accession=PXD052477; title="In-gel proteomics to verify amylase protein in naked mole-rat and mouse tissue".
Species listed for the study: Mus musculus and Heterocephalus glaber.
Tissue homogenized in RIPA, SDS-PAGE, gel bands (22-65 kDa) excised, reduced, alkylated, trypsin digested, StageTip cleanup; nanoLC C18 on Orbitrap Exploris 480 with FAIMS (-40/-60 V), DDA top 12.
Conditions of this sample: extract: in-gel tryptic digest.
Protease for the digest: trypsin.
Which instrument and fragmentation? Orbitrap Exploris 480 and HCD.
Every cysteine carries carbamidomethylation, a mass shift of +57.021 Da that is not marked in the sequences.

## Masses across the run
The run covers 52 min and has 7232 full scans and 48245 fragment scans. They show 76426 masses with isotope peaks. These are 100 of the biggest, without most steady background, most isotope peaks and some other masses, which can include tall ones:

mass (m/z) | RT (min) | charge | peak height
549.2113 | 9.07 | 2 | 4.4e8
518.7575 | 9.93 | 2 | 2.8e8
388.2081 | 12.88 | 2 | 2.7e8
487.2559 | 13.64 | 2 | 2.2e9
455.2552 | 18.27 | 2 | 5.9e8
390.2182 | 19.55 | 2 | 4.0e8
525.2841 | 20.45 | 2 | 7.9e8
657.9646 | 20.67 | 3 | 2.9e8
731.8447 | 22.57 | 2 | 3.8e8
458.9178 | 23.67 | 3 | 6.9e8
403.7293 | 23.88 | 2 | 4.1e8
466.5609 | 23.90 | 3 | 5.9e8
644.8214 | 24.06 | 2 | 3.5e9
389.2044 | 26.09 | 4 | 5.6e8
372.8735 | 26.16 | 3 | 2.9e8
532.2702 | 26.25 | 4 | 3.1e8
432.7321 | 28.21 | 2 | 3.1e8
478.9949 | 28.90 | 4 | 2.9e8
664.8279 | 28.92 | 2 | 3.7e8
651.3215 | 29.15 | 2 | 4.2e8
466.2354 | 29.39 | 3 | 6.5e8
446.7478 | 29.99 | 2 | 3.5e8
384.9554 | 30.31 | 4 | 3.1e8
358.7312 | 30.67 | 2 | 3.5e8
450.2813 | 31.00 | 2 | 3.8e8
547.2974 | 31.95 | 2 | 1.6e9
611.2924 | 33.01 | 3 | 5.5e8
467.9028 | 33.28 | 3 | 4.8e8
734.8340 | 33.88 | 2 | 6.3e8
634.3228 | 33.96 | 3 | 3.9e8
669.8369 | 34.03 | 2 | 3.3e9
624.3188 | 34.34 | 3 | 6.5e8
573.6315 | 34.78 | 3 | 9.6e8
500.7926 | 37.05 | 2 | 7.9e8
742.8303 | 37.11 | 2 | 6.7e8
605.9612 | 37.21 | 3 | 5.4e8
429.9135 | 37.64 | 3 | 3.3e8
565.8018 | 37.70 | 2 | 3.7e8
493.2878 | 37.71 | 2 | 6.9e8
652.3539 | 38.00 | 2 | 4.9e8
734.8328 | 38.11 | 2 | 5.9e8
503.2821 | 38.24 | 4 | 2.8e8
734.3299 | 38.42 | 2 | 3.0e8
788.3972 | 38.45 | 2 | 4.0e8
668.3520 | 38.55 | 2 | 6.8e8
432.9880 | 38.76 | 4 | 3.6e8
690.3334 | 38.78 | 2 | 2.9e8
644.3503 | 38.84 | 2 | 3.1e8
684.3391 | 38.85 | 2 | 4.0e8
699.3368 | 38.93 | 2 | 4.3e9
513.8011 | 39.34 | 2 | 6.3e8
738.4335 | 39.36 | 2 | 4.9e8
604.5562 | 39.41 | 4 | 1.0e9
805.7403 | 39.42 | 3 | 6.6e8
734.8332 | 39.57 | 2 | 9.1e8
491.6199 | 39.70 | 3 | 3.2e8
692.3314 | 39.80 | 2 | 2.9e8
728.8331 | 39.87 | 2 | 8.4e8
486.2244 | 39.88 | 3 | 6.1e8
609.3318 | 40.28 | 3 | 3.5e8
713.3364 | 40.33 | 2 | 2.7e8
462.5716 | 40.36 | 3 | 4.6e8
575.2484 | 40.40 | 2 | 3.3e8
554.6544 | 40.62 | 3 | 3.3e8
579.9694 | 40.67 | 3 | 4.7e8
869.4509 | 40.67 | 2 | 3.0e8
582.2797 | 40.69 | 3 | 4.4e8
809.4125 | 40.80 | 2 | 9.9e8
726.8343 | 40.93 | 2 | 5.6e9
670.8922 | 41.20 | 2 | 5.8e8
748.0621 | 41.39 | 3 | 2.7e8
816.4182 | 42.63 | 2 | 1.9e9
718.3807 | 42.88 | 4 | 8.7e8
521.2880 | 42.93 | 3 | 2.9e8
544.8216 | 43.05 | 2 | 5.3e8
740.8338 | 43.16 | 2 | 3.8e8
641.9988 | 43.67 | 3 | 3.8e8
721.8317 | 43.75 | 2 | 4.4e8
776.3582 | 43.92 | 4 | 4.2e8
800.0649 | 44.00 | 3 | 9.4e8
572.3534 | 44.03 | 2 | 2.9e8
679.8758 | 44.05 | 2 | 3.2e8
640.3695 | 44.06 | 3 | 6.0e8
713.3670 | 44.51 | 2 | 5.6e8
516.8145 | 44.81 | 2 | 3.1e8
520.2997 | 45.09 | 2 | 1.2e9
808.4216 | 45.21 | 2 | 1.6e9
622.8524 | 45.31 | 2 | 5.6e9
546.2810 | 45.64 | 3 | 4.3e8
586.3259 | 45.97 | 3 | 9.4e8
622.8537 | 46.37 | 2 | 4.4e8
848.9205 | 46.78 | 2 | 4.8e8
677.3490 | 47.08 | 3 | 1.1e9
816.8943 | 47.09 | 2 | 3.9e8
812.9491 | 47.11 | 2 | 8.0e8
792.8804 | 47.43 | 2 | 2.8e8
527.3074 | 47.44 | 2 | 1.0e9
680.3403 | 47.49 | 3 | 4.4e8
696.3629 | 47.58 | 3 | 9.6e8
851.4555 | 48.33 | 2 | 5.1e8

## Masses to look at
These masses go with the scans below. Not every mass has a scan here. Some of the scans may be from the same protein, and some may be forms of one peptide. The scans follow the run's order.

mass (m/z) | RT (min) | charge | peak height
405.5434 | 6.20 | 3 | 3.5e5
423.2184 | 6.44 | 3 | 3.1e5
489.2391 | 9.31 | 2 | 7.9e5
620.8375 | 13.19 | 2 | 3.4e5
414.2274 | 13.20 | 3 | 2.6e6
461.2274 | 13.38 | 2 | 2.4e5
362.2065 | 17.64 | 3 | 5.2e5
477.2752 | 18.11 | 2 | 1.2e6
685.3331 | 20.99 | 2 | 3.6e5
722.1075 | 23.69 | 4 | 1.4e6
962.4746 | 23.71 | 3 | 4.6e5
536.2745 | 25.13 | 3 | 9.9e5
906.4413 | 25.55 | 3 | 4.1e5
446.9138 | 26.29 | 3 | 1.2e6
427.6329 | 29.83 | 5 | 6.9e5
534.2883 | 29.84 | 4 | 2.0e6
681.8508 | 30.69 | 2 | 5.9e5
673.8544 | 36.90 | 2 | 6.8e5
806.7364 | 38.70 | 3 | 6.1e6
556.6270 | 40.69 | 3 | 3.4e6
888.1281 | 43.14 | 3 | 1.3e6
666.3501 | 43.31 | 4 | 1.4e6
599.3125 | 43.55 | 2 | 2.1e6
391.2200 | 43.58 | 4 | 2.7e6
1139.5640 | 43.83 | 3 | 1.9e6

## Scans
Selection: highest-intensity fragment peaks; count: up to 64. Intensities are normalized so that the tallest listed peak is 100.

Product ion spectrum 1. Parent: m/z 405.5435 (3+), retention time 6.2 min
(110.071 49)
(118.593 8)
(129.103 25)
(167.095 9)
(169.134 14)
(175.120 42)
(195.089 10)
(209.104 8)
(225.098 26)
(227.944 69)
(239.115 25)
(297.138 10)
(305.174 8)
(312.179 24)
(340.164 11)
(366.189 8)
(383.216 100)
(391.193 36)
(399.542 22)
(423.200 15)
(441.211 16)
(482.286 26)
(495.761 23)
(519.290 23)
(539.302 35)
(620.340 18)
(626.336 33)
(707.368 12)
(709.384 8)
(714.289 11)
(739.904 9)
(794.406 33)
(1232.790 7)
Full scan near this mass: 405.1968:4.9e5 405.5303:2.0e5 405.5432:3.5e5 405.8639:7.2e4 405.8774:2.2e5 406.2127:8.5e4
Annotation: 175.12 y1 +R, 391.19 y3 +SE, 519.29 y4 +K, 620.34 y5 +T, 707.37 y6 +S, 794.41 y7 +S, 495.76 y9++ +PV, 225.10 b2 +HS, 399.54 precursor-H2O+++, 110.07 imm(H)
Interpretation: HSPVSSTKSER
Confidence: 99%
Source protein: Ankyrin-2 isoform X1 (Ank2, A0AAX6S151, Heterocephalus glaber)
Looks chimeric with: THTTM[Oxidation]SGVAHR, 3+, precursor 405.20. Ions: 239.12 b2, 312.18 y2, 340.16 b3, 383.22 y3, 441.21 b4, 482.29 y4, 539.30 y5, 626.34 y6

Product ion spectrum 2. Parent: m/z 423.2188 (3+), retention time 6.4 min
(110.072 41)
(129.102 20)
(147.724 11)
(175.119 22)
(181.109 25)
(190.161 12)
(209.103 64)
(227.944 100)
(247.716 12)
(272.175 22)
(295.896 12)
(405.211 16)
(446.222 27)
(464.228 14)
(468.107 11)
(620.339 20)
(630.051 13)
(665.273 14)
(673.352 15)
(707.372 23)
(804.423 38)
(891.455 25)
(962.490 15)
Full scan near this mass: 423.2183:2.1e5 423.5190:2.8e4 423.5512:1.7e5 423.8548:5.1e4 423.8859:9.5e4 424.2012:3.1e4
Annotation: 175.12 y1 +R, 405.21 y3 +TE, 620.34 y5 +SK, 707.37 y6 +S, 804.42 y7 +P, 891.46 y8 +S, 446.22 y8++, 962.49 y9 +A, 209.10 b2 +HA, 464.23 b5 +PAS, 181.11 a2, 110.07 imm(H)
Interpretation: HAPASPSSKTER
Confidence: 99%
Source protein: Ankyrin-2 isoform X1 (Ank2, A0AAX6S151, Heterocephalus glaber)

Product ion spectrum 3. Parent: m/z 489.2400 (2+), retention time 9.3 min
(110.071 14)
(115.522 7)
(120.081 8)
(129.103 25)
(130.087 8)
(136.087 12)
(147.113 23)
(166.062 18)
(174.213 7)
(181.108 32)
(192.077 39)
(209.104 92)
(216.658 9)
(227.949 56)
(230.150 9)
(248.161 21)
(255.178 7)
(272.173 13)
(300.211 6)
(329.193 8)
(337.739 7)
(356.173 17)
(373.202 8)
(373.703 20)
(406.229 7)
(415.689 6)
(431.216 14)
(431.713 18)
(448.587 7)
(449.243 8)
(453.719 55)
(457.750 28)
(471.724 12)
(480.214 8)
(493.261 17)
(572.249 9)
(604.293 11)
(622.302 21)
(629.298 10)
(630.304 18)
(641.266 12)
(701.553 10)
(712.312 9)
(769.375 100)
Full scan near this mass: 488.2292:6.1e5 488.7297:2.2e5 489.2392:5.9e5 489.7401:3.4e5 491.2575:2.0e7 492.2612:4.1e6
Annotation: 147.11 y1 +K, 248.16 y2 +T, 406.23 y4 +SA, 493.26 y5 +S, 622.30 y6 +E, 769.38 y7 +F, 453.72 y8++ +H, 209.10 b2 +AH, 356.17 b3 +F, 572.25 b5 +ES, 129.10 y1-H2O, 130.09 y1-NH3, 230.15 y2-H2O, 604.29 y6-H2O, 641.27 b6-H2O, 712.31 b7-H2O, 181.11 a2, 110.07 imm(H), 120.08 imm(F)
Interpretation: AHFESSATK
Confidence: 99%
Source protein: Band 4.1-like protein 3 (GW7_17835, G5B1L2, Heterocephalus glaber)

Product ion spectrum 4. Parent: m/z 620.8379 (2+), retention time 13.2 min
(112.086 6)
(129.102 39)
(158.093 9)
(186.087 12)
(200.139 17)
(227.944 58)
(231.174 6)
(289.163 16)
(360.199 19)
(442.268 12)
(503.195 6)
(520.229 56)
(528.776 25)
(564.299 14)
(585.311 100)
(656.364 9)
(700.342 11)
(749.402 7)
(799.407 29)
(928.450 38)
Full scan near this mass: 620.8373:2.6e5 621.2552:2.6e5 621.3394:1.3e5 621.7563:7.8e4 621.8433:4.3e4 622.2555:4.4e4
Annotation: 360.20 y3 +GQR, 585.31 y5 +PQ, 700.34 y6 +D, 799.41 y7 +V, 928.45 y8 +E, 528.78 y9++ +K, 564.30 y10++ +A, 442.27 b4, 656.36 b6 +VD, 158.09 y1-NH3, 186.09 int QG, 200.14 int AK, 112.09 imm(R-NH3)
Interpretation: IAKEVDPQGQR
Confidence: 99%
Source protein: Dynamin-1 (Dnm1, P39053, Mus musculus)

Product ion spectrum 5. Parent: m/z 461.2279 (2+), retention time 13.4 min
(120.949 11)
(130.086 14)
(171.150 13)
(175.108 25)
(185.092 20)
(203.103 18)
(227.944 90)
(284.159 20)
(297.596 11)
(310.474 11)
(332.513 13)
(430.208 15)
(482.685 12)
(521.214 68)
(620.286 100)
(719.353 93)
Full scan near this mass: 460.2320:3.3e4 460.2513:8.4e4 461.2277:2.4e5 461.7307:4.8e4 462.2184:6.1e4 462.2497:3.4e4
Annotation: 521.21 y4, 620.29 y5 +V, 719.35 y6 +V, 203.10 b2 +TT, 185.09 b2-H2O, 284.16 b3-H2O, 175.11 a2
Interpretation: TTVVCGER
Confidence: 90%
Source protein: Ankyrin-2 isoform X1 (Ank2, A0AAX6S151, Heterocephalus glaber)

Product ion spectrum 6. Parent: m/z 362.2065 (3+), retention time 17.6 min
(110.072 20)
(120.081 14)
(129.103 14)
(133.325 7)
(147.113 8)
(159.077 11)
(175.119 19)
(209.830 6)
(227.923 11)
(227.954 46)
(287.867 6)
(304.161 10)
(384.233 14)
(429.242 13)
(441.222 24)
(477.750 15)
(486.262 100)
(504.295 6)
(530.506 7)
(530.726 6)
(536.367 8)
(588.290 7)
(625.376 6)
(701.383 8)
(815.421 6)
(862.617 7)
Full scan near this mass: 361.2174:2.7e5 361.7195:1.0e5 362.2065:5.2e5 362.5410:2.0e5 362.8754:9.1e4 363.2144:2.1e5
Annotation: 175.12 y1 +R, 304.16 y2 +E, 441.22 y3 +H, 588.29 y4 +F, 701.38 y5 +I, 429.24 y6++ +R, 486.26 y7++ +N, 384.23 b3 +INR, 477.75 y7-NH3++, 110.07 imm(H), 120.08 imm(F)
Interpretation: INRIFHER
Confidence: 99%
Source protein: Dynamin-1 (Dnm1, P39053, Mus musculus) (or a close relative)

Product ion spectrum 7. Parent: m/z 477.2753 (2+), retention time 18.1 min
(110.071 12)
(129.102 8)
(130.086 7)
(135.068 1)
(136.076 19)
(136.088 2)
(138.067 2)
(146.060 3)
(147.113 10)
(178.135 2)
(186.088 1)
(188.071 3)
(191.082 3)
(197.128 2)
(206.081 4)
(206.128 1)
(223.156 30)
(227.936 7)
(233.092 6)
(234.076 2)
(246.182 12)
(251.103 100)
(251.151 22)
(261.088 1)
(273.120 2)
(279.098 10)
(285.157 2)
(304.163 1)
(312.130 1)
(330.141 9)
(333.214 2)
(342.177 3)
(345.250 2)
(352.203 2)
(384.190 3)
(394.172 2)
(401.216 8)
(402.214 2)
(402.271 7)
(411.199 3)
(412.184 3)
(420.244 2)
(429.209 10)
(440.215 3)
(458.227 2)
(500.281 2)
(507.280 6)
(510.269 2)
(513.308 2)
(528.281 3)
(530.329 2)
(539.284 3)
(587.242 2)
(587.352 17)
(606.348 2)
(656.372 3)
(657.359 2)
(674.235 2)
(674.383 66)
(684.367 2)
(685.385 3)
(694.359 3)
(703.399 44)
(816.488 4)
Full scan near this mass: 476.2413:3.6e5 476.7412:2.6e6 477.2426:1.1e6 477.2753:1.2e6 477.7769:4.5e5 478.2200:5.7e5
Annotation: 147.11 y1 +K, 246.18 y2 +V, 333.21 y3 +S, 420.24 y4 +S, 507.28 y5 +S, 606.35 y6 +V, 703.40 y7 +P, 352.20 y7++, 816.49 y8 +L, 251.15 b2 +HL, 129.10 y1-H2O, 130.09 y1-NH3, 685.39 y7-H2O, 223.16 a2, 458.23 int PVSSS, 110.07 imm(H)
Interpretation: HLPVSSSVK
Confidence: 99%
Source protein: Ankyrin-2 isoform X1 (Ank2, A0AAX6S151, Heterocephalus glaber)

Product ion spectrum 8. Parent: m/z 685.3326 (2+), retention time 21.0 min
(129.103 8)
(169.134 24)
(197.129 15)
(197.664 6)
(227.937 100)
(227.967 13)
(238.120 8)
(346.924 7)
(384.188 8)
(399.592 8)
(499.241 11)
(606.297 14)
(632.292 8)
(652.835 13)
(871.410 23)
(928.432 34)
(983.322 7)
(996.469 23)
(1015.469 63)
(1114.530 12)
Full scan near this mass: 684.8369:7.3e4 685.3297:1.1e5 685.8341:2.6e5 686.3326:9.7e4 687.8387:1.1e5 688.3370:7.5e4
Annotation: 632.29 y5, 871.41 y8 +PAA, 928.43 y9 +G, 1015.47 y10 +S, 1114.53 y11 +V, 606.30 y12++ +P, 384.19 y3-NH3, 238.12 b3-H2O, 169.13 int PV-CO, 197.13 int PV
Interpretation: SAPVSGPAAACPER
Confidence: 90%
Source protein: Serine protease HTRA1 (Htra1, A0AAX6NX21, Heterocephalus glaber)

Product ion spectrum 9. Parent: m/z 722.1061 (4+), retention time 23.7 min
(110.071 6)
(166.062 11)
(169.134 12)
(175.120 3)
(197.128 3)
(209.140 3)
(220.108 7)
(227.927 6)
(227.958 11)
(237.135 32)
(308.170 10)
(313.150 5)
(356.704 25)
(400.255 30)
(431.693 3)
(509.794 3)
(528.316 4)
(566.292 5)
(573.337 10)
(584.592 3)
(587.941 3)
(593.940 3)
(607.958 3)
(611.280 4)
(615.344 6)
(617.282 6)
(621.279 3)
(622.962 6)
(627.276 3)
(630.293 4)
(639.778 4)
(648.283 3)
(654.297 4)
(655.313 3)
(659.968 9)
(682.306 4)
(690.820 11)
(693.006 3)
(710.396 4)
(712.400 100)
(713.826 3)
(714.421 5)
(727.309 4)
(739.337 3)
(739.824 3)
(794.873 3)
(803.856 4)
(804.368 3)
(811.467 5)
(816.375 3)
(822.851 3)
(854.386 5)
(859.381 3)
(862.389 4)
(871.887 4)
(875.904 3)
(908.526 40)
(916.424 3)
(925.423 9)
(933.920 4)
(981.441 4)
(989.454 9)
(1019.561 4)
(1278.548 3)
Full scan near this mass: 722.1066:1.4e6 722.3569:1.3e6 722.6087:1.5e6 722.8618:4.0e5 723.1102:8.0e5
Annotation: 400.26 y4, 528.32 y6 +GA, 615.34 y7 +S, 712.40 y8 +P, 356.70 y8++, 811.47 y9 +V, 908.53 y10 +P, 237.14 b2 +VH, 308.17 b3 +A, 862.39 b9, 431.69 b9++, 1278.55 b13, 639.78 b13++, 739.34 b15++ +KA, 803.86 b16++ +E, 854.39 b17++ +T, 925.42 b19++ +AA, 617.28 b19+++, 989.45 b20++ +Q, 659.97 b20+++, 1019.56 y11-NH3, 509.79 y11-H2O++, 916.42 b19-H2O++, 209.14 a2, 169.13 int PV-CO, 197.13 int PV, 313.15 int PSGA, 110.07 imm(H)
Interpretation: VHASGDASHTAEDKAETAAQPVPSGAPGVK
Confidence: 90%
Source protein: Band 4.1-like protein 3 (GW7_17835, G5B1L2, Heterocephalus glaber)

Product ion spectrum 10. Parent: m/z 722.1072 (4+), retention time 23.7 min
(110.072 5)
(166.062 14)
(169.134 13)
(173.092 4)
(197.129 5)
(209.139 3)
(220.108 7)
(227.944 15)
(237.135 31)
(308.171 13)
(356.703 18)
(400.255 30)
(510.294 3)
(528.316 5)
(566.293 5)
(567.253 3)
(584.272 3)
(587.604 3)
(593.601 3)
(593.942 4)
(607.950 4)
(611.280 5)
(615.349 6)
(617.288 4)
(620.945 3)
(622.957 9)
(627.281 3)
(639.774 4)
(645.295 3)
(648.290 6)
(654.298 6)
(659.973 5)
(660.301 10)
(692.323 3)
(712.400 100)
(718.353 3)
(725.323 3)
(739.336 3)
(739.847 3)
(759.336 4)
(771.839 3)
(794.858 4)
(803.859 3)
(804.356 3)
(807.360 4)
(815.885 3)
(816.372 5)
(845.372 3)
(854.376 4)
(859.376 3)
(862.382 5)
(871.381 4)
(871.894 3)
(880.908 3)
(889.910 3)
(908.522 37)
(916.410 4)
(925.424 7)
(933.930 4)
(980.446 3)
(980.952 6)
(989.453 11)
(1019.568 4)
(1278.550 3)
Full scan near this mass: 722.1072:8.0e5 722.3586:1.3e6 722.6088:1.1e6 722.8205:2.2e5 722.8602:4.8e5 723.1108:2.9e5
Same precursor as scan 9 and at about the same time. Shared peaks include scan 9's b20++, b20+++, y4, y6, y7, y8, y8++ and y10.
Annotation: 400.26 y4, 528.32 y6 +GA, 615.35 y7 +S, 712.40 y8 +P, 356.70 y8++, 908.52 y10 +PV, 237.14 b2 +VH, 308.17 b3 +A, 567.25 b6 +SGD, 725.32 b8 +AS, 862.38 b9 +H, 1278.55 b13, 639.77 b13++, 739.34 b15++ +KA, 803.86 b16++ +E, 854.38 b17++ +T, 889.91 b18++ +A, 593.60 b18+++, 925.42 b19++ +A, 617.29 b19+++, 989.45 b20++ +Q, 659.97 b20+++, 692.32 b21+++ +P, 1019.57 y11-NH3, 794.86 b16-H2O++, 845.37 b17-H2O++, 880.91 b18-H2O++, 916.41 b19-H2O++, 980.45 b20-H2O++, 980.95 b20-NH3++, 209.14 a2, 169.13 int PV-CO, 173.09 int TA, 197.13 int PV, 110.07 imm(H), 660.30 b20+++ M+1, 804.36 b16++ M+1
Interpretation: VHASGDASHTAEDKAETAAQPVPSGAPGVK
Confidence: 99%
Source protein: Band 4.1-like protein 3 (GW7_17835, G5B1L2, Heterocephalus glaber)

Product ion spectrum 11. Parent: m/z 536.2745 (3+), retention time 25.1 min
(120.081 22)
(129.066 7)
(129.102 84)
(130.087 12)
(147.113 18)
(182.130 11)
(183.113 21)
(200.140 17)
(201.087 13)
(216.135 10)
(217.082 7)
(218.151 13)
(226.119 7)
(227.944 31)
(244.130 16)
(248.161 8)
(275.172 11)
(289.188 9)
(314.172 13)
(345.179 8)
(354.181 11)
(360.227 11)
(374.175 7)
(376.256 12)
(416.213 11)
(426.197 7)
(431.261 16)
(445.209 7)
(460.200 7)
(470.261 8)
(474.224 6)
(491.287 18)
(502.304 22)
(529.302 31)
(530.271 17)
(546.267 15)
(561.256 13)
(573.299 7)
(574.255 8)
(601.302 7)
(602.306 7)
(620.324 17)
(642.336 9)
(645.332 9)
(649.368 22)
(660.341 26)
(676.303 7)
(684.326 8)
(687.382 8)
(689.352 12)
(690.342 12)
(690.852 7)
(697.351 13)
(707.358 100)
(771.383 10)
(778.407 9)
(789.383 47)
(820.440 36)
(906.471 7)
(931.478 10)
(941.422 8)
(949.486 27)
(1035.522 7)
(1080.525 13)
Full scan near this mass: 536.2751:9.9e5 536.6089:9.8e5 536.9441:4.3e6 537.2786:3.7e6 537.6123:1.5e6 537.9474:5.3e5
Annotation: 147.11 y1 +K, 218.15 y2 +A, 289.19 y3 +A, 360.23 y4 +A, 431.26 y5 +A, 216.14 y5++, 502.30 y6 +A, 649.37 y7 +F, 778.41 y8 +E, 906.47 y9 +Q, 1035.52 y10 +E, 690.34 y13++ +TDK, 129.10 y1-H2O, 130.09 y1-NH3, 573.30 y11-H2O++, 426.20 b4-H2O, 684.33 b6-NH3, 941.42 b8-NH3, 200.14 a2, 530.27 precursor-H2O+++, 345.18 int TDK, 474.22 int TDKE, 120.08 imm(F)
Interpretation: QVTDKEQEFAAAAAK
Confidence: 99%
Source protein: Band 4.1-like protein 3 (GW7_17835, G5B1L2, Heterocephalus glaber)
Looks chimeric with: SKAELMEISEDKTK, 3+, precursor 536.94. Ions: 248.16 y2, 376.26 y3, 416.21 b4, 491.29 y4, 529.30 b5, 620.32 y5, 660.34 b6, 707.36 y6, 789.38 b7, 820.44 y7, 949.49 y8, 1080.53 y9

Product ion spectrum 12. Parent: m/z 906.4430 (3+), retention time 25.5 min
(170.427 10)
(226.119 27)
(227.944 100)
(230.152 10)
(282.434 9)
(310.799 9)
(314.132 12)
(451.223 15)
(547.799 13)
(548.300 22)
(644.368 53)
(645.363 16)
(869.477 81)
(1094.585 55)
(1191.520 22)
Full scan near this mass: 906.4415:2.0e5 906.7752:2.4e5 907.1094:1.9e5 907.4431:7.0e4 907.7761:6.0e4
Annotation: 644.37 y6, 869.48 y8 +PQ, 1094.59 y10 +PQ, 547.80 y10++, 1191.52 b11, 226.12 int PQ, 230.15 int TK
Interpretation: VETKTESSEAETETTPQPQPLGTEK
Confidence: 60%
Source protein: Band 4.1-like protein 3 (GW7_17835, G5B1L2, Heterocephalus glaber), if the peptide is right

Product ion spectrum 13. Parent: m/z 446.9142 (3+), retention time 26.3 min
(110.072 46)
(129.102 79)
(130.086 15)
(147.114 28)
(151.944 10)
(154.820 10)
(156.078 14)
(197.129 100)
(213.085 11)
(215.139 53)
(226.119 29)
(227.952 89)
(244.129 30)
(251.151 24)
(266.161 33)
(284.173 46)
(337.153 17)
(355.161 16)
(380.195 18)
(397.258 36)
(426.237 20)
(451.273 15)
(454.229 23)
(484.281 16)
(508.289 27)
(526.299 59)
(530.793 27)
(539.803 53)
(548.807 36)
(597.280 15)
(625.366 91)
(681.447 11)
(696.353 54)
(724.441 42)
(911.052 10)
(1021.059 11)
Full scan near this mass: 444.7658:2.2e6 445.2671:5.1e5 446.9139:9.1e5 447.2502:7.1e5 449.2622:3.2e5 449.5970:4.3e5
Annotation: 147.11 y1 +K, 284.17 y2 +H, 397.26 y3 +L, 526.30 y4 +E, 625.37 y5 +V, 724.44 y6 +V, 484.28 y8++ +DK, 548.81 y9++ +E, 129.10 y1-H2O, 130.09 y1-NH3, 266.16 y2-H2O, 508.29 y4-H2O, 539.80 y9-H2O++, 696.35 b6-H2O, 215.14 a2, 244.13 int DK, 251.15 int LH, 380.20 int ELH, 110.07 imm(H)
Interpretation: ELEDKVVELHK
Confidence: 99%
Source protein: Band 4.1-like protein 3 (GW7_17835, G5B1L2, Heterocephalus glaber)

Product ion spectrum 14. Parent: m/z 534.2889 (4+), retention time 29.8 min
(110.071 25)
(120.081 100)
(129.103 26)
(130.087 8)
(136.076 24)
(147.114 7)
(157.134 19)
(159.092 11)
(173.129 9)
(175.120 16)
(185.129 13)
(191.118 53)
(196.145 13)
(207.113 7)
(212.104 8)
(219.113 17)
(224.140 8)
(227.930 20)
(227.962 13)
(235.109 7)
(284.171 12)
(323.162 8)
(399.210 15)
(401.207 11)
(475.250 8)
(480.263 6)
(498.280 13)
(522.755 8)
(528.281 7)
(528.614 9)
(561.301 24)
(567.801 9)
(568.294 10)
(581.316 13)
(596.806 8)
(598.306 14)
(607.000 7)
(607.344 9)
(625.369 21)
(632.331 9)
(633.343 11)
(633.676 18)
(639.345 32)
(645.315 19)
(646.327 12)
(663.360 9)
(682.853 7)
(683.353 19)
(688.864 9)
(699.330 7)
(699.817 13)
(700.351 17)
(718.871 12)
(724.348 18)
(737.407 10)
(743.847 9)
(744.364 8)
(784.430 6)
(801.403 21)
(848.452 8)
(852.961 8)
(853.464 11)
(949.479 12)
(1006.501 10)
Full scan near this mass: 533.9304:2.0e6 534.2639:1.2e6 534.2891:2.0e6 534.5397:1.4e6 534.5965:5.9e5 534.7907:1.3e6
Relative to scan 13, this peptide measures about 795.41 Da heavier. Shared peaks include scan 13's y1, y2 and y5.
Annotation: 147.11 y1 +K, 284.17 y2 +H, 625.37 y5 +VEL, 784.43 y13++, 852.96 y14++ +H, 607.00 y15+++ +N, 639.35 y16+++ +P, 219.11 b2 +FA, 129.10 y1-H2O, 130.09 y1-NH3, 191.12 a2, 110.07 imm(H), 120.08 imm(F), 853.46 y14++ M+1
Interpretation: FAPNHTKELEDKVVELHK
Confidence: 90%
Source protein: Band 4.1-like protein 3 (GW7_17835, G5B1L2, Heterocephalus glaber)
Looks chimeric with: LAQENGWGVM[Oxidation]VSHR, 3+, precursor 533.93. Ions: 175.12 y1, 185.13 b2, 399.21 y3, 498.28 y4, 645.32 y5, 801.40 y7

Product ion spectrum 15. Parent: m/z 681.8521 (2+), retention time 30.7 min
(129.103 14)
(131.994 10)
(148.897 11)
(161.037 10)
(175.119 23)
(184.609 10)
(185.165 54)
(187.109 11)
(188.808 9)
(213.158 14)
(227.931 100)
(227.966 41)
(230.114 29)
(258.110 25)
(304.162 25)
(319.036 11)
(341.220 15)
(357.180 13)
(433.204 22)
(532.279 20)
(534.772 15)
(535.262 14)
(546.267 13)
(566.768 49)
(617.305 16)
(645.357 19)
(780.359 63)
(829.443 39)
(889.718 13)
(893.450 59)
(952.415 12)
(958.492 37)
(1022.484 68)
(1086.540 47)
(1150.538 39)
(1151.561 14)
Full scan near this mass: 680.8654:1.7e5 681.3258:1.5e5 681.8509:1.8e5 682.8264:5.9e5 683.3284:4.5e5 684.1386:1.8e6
Annotation: 175.12 y1 +R, 304.16 y2 +E, 433.20 y3 +E, 532.28 y4 +V, 645.36 y5 +L, 893.45 y7 +TM[Oxidation], 1022.48 y8 +E, 1150.54 y9 +Q, 213.16 b2 +LV, 341.22 b3 +Q, 829.44 y7-CH4SO, 958.49 y8-CH4SO, 1086.54 y9-CH4SO, 566.77 y9-H2O++, 185.17 a2, 230.11 int QE-CO, 258.11 int QE, 357.18 int VQE
Interpretation: LVQETM[Oxidation]LVEER
Confidence: 99%
Source protein: Band 4.1-like protein 3 (GW7_17835, G5B1L2, Heterocephalus glaber)

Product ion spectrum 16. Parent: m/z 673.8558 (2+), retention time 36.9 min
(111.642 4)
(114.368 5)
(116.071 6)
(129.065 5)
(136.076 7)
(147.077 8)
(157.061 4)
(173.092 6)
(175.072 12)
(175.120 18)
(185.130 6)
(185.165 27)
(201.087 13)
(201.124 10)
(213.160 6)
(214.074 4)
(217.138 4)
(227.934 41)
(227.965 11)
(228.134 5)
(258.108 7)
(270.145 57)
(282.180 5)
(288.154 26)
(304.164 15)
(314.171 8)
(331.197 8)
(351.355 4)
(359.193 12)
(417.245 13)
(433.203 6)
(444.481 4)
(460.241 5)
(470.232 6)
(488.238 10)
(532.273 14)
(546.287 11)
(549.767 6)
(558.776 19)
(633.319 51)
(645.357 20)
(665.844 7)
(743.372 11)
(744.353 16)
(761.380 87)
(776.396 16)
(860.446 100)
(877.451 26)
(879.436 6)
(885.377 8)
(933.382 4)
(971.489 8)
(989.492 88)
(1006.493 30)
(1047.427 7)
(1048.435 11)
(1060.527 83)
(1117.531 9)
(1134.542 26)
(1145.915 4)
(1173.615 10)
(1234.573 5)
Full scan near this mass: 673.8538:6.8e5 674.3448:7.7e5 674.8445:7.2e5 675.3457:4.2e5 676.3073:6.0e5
Compared with scan 15, this peptide measures about 15.99 Da lighter. Shared peaks include that scan's b2, y1, y2, y3, y4 and y5. Shifted by that mass: that scan's y7 to 877.45, y8 to 1006.49, y9 to 1134.54.
Annotation: 175.12 y1 +R, 304.16 y2 +E, 433.20 y3 +E, 532.27 y4 +V, 645.36 y5 +L, 776.40 y6 +M, 877.45 y7 +T, 1006.49 y8 +E, 1134.54 y9 +Q, 213.16 b2 +LV, 314.17 y5-H2O++, 1117.53 y9-NH3, 558.78 y9-H2O++, 185.17 a2
Interpretation: LVQETMLVEER
Confidence: 99%
Source protein: Band 4.1-like protein 3 (GW7_17835, G5B1L2, Heterocephalus glaber)

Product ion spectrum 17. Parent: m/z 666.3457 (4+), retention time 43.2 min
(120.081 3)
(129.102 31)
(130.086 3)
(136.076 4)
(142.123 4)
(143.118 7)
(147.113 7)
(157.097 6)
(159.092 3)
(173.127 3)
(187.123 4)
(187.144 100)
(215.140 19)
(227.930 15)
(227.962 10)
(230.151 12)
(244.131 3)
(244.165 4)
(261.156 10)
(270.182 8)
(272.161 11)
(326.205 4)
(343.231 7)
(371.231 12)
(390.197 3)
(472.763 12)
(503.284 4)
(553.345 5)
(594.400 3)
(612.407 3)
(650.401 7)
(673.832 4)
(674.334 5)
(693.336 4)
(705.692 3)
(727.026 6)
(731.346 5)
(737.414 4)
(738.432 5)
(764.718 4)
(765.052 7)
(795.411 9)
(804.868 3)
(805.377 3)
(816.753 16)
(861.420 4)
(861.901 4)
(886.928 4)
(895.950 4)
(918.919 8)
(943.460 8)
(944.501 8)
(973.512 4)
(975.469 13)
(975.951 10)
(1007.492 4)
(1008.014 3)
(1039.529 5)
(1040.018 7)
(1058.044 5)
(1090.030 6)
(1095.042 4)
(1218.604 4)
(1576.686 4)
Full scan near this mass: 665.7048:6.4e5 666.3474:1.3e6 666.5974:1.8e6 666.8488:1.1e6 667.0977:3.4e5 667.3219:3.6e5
Annotation: 147.11 y1 +K, 261.16 y2 +N, 390.20 y3 +E, 503.28 y4 +L, 944.50 y8, 472.76 y8++, 673.83 y12++, 731.35 y13++ +D, 804.87 y14++ +M[Oxidation], 861.42 y15++ +L, 918.92 y16++ +D, 975.47 y17++ +L, 693.34 y18+++ +K, 1090.03 y19++ +T, 727.03 y19+++, 764.72 y20+++ +I, 816.75 y22+++ +GV, 215.14 b2 +TI, 272.16 b3 +G, 371.23 b4 +V, 973.51 b18++, 129.10 y1-H2O, 130.09 y1-NH3, 244.13 y2-NH3, 943.46 y17-CH4SO++, 886.93 b17-NH3++, 187.14 a2, 244.17 a3, 157.10 int GV, 230.15 int TK, 270.18 int IGV, 674.33 y12++ M+1, 765.05 y20+++ M+1, 805.38 y14++ M+1
Interpretation: TIGVITKLDLM[Oxidation]DEGTDARDVLENK
Confidence: 99%
Source protein: Dynamin-1 (Dnm1, P39053, Mus musculus) (or a close relative)

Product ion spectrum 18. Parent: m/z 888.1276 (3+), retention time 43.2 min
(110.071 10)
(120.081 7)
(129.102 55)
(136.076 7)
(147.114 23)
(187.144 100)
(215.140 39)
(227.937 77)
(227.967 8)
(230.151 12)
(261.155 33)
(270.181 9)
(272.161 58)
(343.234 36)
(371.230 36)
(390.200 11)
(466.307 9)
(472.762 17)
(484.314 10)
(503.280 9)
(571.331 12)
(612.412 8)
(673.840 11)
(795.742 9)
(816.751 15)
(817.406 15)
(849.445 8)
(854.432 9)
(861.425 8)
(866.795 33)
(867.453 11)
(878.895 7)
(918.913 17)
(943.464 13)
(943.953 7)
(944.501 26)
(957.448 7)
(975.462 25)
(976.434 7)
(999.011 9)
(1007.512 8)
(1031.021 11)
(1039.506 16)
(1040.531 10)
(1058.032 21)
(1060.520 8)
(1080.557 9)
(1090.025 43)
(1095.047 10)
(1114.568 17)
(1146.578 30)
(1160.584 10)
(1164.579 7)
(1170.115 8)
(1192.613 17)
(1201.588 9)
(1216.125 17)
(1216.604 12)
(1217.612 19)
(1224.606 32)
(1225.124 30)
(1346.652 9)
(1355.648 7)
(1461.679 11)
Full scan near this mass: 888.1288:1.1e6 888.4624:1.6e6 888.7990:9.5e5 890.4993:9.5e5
Same neutral mass as scan 17, in a different charge state and at about the same time. Shared peaks include scan 17's y4, y8, y8++, y12++, y16++, y17++, y19++ and y22+++.
Annotation: 147.11 y1 +K, 261.16 y2 +N, 390.20 y3 +E, 503.28 y4 +L, 944.50 y8, 472.76 y8++, 1160.58 y10 +TD, 1217.61 y11 +G, 1346.65 y12 +E, 673.84 y12++, 1461.68 y13 +D, 918.91 y16++ +DLM[Oxidation], 975.46 y17++ +L, 1039.51 y18++ +K, 1090.03 y19++ +T, 1146.58 y20++ +I, 1224.61 y22++ +GV, 816.75 y22+++, 215.14 b2 +TI, 272.16 b3 +G, 371.23 b4 +V, 484.31 b5 +I, 1031.02 b19++, 1080.56 b20++ +V, 1201.59 b22++ +LE, 129.10 y1-H2O, 943.46 y17-CH4SO++, 1007.51 y18-CH4SO++, 1058.03 y19-CH4SO++, 1114.57 y20-CH4SO++, 1216.13 y22-NH3++, 466.31 b5-H2O, 1192.61 b22-H2O++, 187.14 a2, 343.23 a4, 866.80 precursor-CH4SO+++, 230.15 int TK, 270.18 int IGV
Interpretation: TIGVITKLDLM[Oxidation]DEGTDARDVLENK
Confidence: 99%
Source protein: Dynamin-1 (Dnm1, P39053, Mus musculus) (or a close relative)

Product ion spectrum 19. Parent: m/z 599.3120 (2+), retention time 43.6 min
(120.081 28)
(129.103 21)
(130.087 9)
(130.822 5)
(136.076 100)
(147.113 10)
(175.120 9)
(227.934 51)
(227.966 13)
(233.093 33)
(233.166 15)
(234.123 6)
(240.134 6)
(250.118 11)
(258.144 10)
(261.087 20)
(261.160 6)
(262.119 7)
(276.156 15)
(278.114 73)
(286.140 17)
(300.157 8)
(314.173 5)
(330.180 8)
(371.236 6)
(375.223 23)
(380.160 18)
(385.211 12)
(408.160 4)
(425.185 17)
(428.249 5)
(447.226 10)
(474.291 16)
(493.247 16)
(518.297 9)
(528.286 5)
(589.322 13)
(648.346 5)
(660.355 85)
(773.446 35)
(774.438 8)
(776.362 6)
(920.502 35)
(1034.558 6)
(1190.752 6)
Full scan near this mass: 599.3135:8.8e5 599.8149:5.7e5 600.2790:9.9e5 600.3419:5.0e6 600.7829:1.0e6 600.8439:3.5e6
Annotation: 147.11 y1 +K, 276.16 y2 +E, 375.22 y3 +V, 474.29 y4 +V, 589.32 y5 +D, 660.36 y6 +A, 773.45 y7 +I, 920.50 y8 +F, 1034.56 y9 +N, 278.11 b2 +YN, 425.19 b3 +F, 129.10 y1-H2O, 130.09 y1-NH3, 258.14 y2-H2O, 261.09 b2-NH3, 408.16 b3-NH3, 250.12 a2, 233.17 int FI-CO, 234.12 int NF-CO, 261.16 int FI, 262.12 int NF, 286.14 int ADV, 300.16 int IAD, 314.17 int DVV, 385.21 int ADVV, 447.23 int FIAD, 120.08 imm(F), 136.08 imm(Y)
Interpretation: YNFIADVVEK
Confidence: 99%
Source protein: Serine protease HTRA1 (Htra1, A0AAX6NX21, Heterocephalus glaber) (or a close relative)

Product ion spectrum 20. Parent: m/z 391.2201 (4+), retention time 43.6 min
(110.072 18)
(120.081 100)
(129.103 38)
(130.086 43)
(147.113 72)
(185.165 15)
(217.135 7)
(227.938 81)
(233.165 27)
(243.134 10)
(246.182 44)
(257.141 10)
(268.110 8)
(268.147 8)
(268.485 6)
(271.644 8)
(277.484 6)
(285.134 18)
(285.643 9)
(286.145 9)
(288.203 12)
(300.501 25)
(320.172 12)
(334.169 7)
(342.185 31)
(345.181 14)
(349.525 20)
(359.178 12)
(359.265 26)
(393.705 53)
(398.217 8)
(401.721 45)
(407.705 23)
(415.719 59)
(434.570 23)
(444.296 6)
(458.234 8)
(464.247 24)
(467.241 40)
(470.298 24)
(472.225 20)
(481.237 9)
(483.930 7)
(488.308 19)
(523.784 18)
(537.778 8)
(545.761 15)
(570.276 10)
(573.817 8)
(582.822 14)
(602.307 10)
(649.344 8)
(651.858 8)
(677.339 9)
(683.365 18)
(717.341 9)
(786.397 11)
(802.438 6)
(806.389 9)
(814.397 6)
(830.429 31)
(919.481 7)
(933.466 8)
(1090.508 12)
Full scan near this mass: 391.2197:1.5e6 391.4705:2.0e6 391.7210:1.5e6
Annotation: 147.11 y1 +K, 246.18 y2 +V, 359.27 y3 +L, 488.31 y4 +E, 582.82 y9++, 434.57 y10+++ +H, 398.22 b3 +IFH, 683.37 b5 +ER, 342.19 b5++, 830.43 b6 +F, 415.72 b6++, 277.48 b6+++, 464.25 b7++ +P, 537.78 b8++ +F, 602.31 b9++ +E, 129.10 y1-H2O, 130.09 y1-NH3, 470.30 y4-H2O, 573.82 y9-H2O++, 233.17 a2, 802.44 a6, 243.13 int EL, 257.14 int FH-CO, 285.13 int FH, 570.28 int FHER, 110.07 imm(H), 120.08 imm(F)
Interpretation: IFHERFPFELVK
Confidence: 50%
Lower-ranked matches: IFHERFPFEIVK, 50%
Source protein: Dynamin-1 (Dnm1, P39053, Mus musculus) (or a close relative)

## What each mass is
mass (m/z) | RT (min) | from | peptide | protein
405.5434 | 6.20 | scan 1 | HSPVSSTKSER | Ank2
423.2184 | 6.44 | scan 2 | HAPASPSSKTER | Ank2
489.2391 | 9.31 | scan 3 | AHFESSATK | Band 4.1-like protein 3 (G5B1L2)
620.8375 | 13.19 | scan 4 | IAKEVDPQGQR | Dnm1
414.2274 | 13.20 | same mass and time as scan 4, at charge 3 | IAKEVDPQGQR | Dnm1
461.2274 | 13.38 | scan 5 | TTVVCGER | Ank2
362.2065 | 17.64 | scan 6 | INRIFHER | Dnm1 (or a close relative)
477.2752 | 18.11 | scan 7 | HLPVSSSVK | Ank2
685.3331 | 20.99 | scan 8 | SAPVSGPAAACPER | Htra1
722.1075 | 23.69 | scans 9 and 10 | VHASGDASHTAEDKAETAAQPVPSGAPGVK | Band 4.1-like protein 3 (G5B1L2)
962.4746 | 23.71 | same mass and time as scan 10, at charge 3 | VHASGDASHTAEDKAETAAQPVPSGAPGVK | Band 4.1-like protein 3 (G5B1L2)
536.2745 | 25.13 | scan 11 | QVTDKEQEFAAAAAK | Band 4.1-like protein 3 (G5B1L2)
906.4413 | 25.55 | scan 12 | VETKTESSEAETETTPQPQPLGTEK (uncertain) | Band 4.1-like protein 3 (G5B1L2), if the peptide is right
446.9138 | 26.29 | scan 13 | ELEDKVVELHK | Band 4.1-like protein 3 (G5B1L2)
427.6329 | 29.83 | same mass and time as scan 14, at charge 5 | FAPNHTKELEDKVVELHK | Band 4.1-like protein 3 (G5B1L2)
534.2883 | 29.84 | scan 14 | FAPNHTKELEDKVVELHK | Band 4.1-like protein 3 (G5B1L2)
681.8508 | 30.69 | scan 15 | LVQETM[Oxidation]LVEER | Band 4.1-like protein 3 (G5B1L2)
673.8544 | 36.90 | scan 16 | LVQETMLVEER | Band 4.1-like protein 3 (G5B1L2)
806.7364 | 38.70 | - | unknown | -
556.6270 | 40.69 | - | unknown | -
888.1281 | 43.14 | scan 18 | TIGVITKLDLM[Oxidation]DEGTDARDVLENK | Dnm1 (or a close relative)
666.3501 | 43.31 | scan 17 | TIGVITKLDLM[Oxidation]DEGTDARDVLENK | Dnm1 (or a close relative)
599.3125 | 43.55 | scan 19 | YNFIADVVEK | Htra1 (or a close relative)
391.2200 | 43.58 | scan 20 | IFHERFPFELVK (I or L uncertain) | Dnm1 (or a close relative)
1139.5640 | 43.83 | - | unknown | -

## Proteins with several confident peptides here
- Scans 1, 2, 5 and 7: 4 peptides of Ankyrin-2 isoform X1 (Ank2, A0AAX6S151, Heterocephalus glaber). These scans cover residues 1846-1857, 1918-1937 and 4026-4033 of its 4113 residues.
- Scans 3, 9, 10, 11, 13, 14, 15 and 16: 6 peptides of Band 4.1-like protein 3 (GW7_17835, G5B1L2, Heterocephalus glaber). These scans cover residues 63-77, 257-274, 847-857, 862-891 and 939-947 of its 1082 residues. Scan 12 may belong here too.
- Scans 4, 6, 17, 18 and 20: 4 peptides of Dynamin-1 (Dnm1, P39053, Mus musculus). These scans cover residues 189-223 and 362-376 of its 867 residues. 3 of the peptides could also come from a close relative.
- Scans 8 and 19: 2 peptides of Serine protease HTRA1 (Htra1, A0AAX6NX21, Heterocephalus glaber). These scans cover residues 68-81 and 210-219 of its 521 residues. 1 of the peptides could also come from a close relative.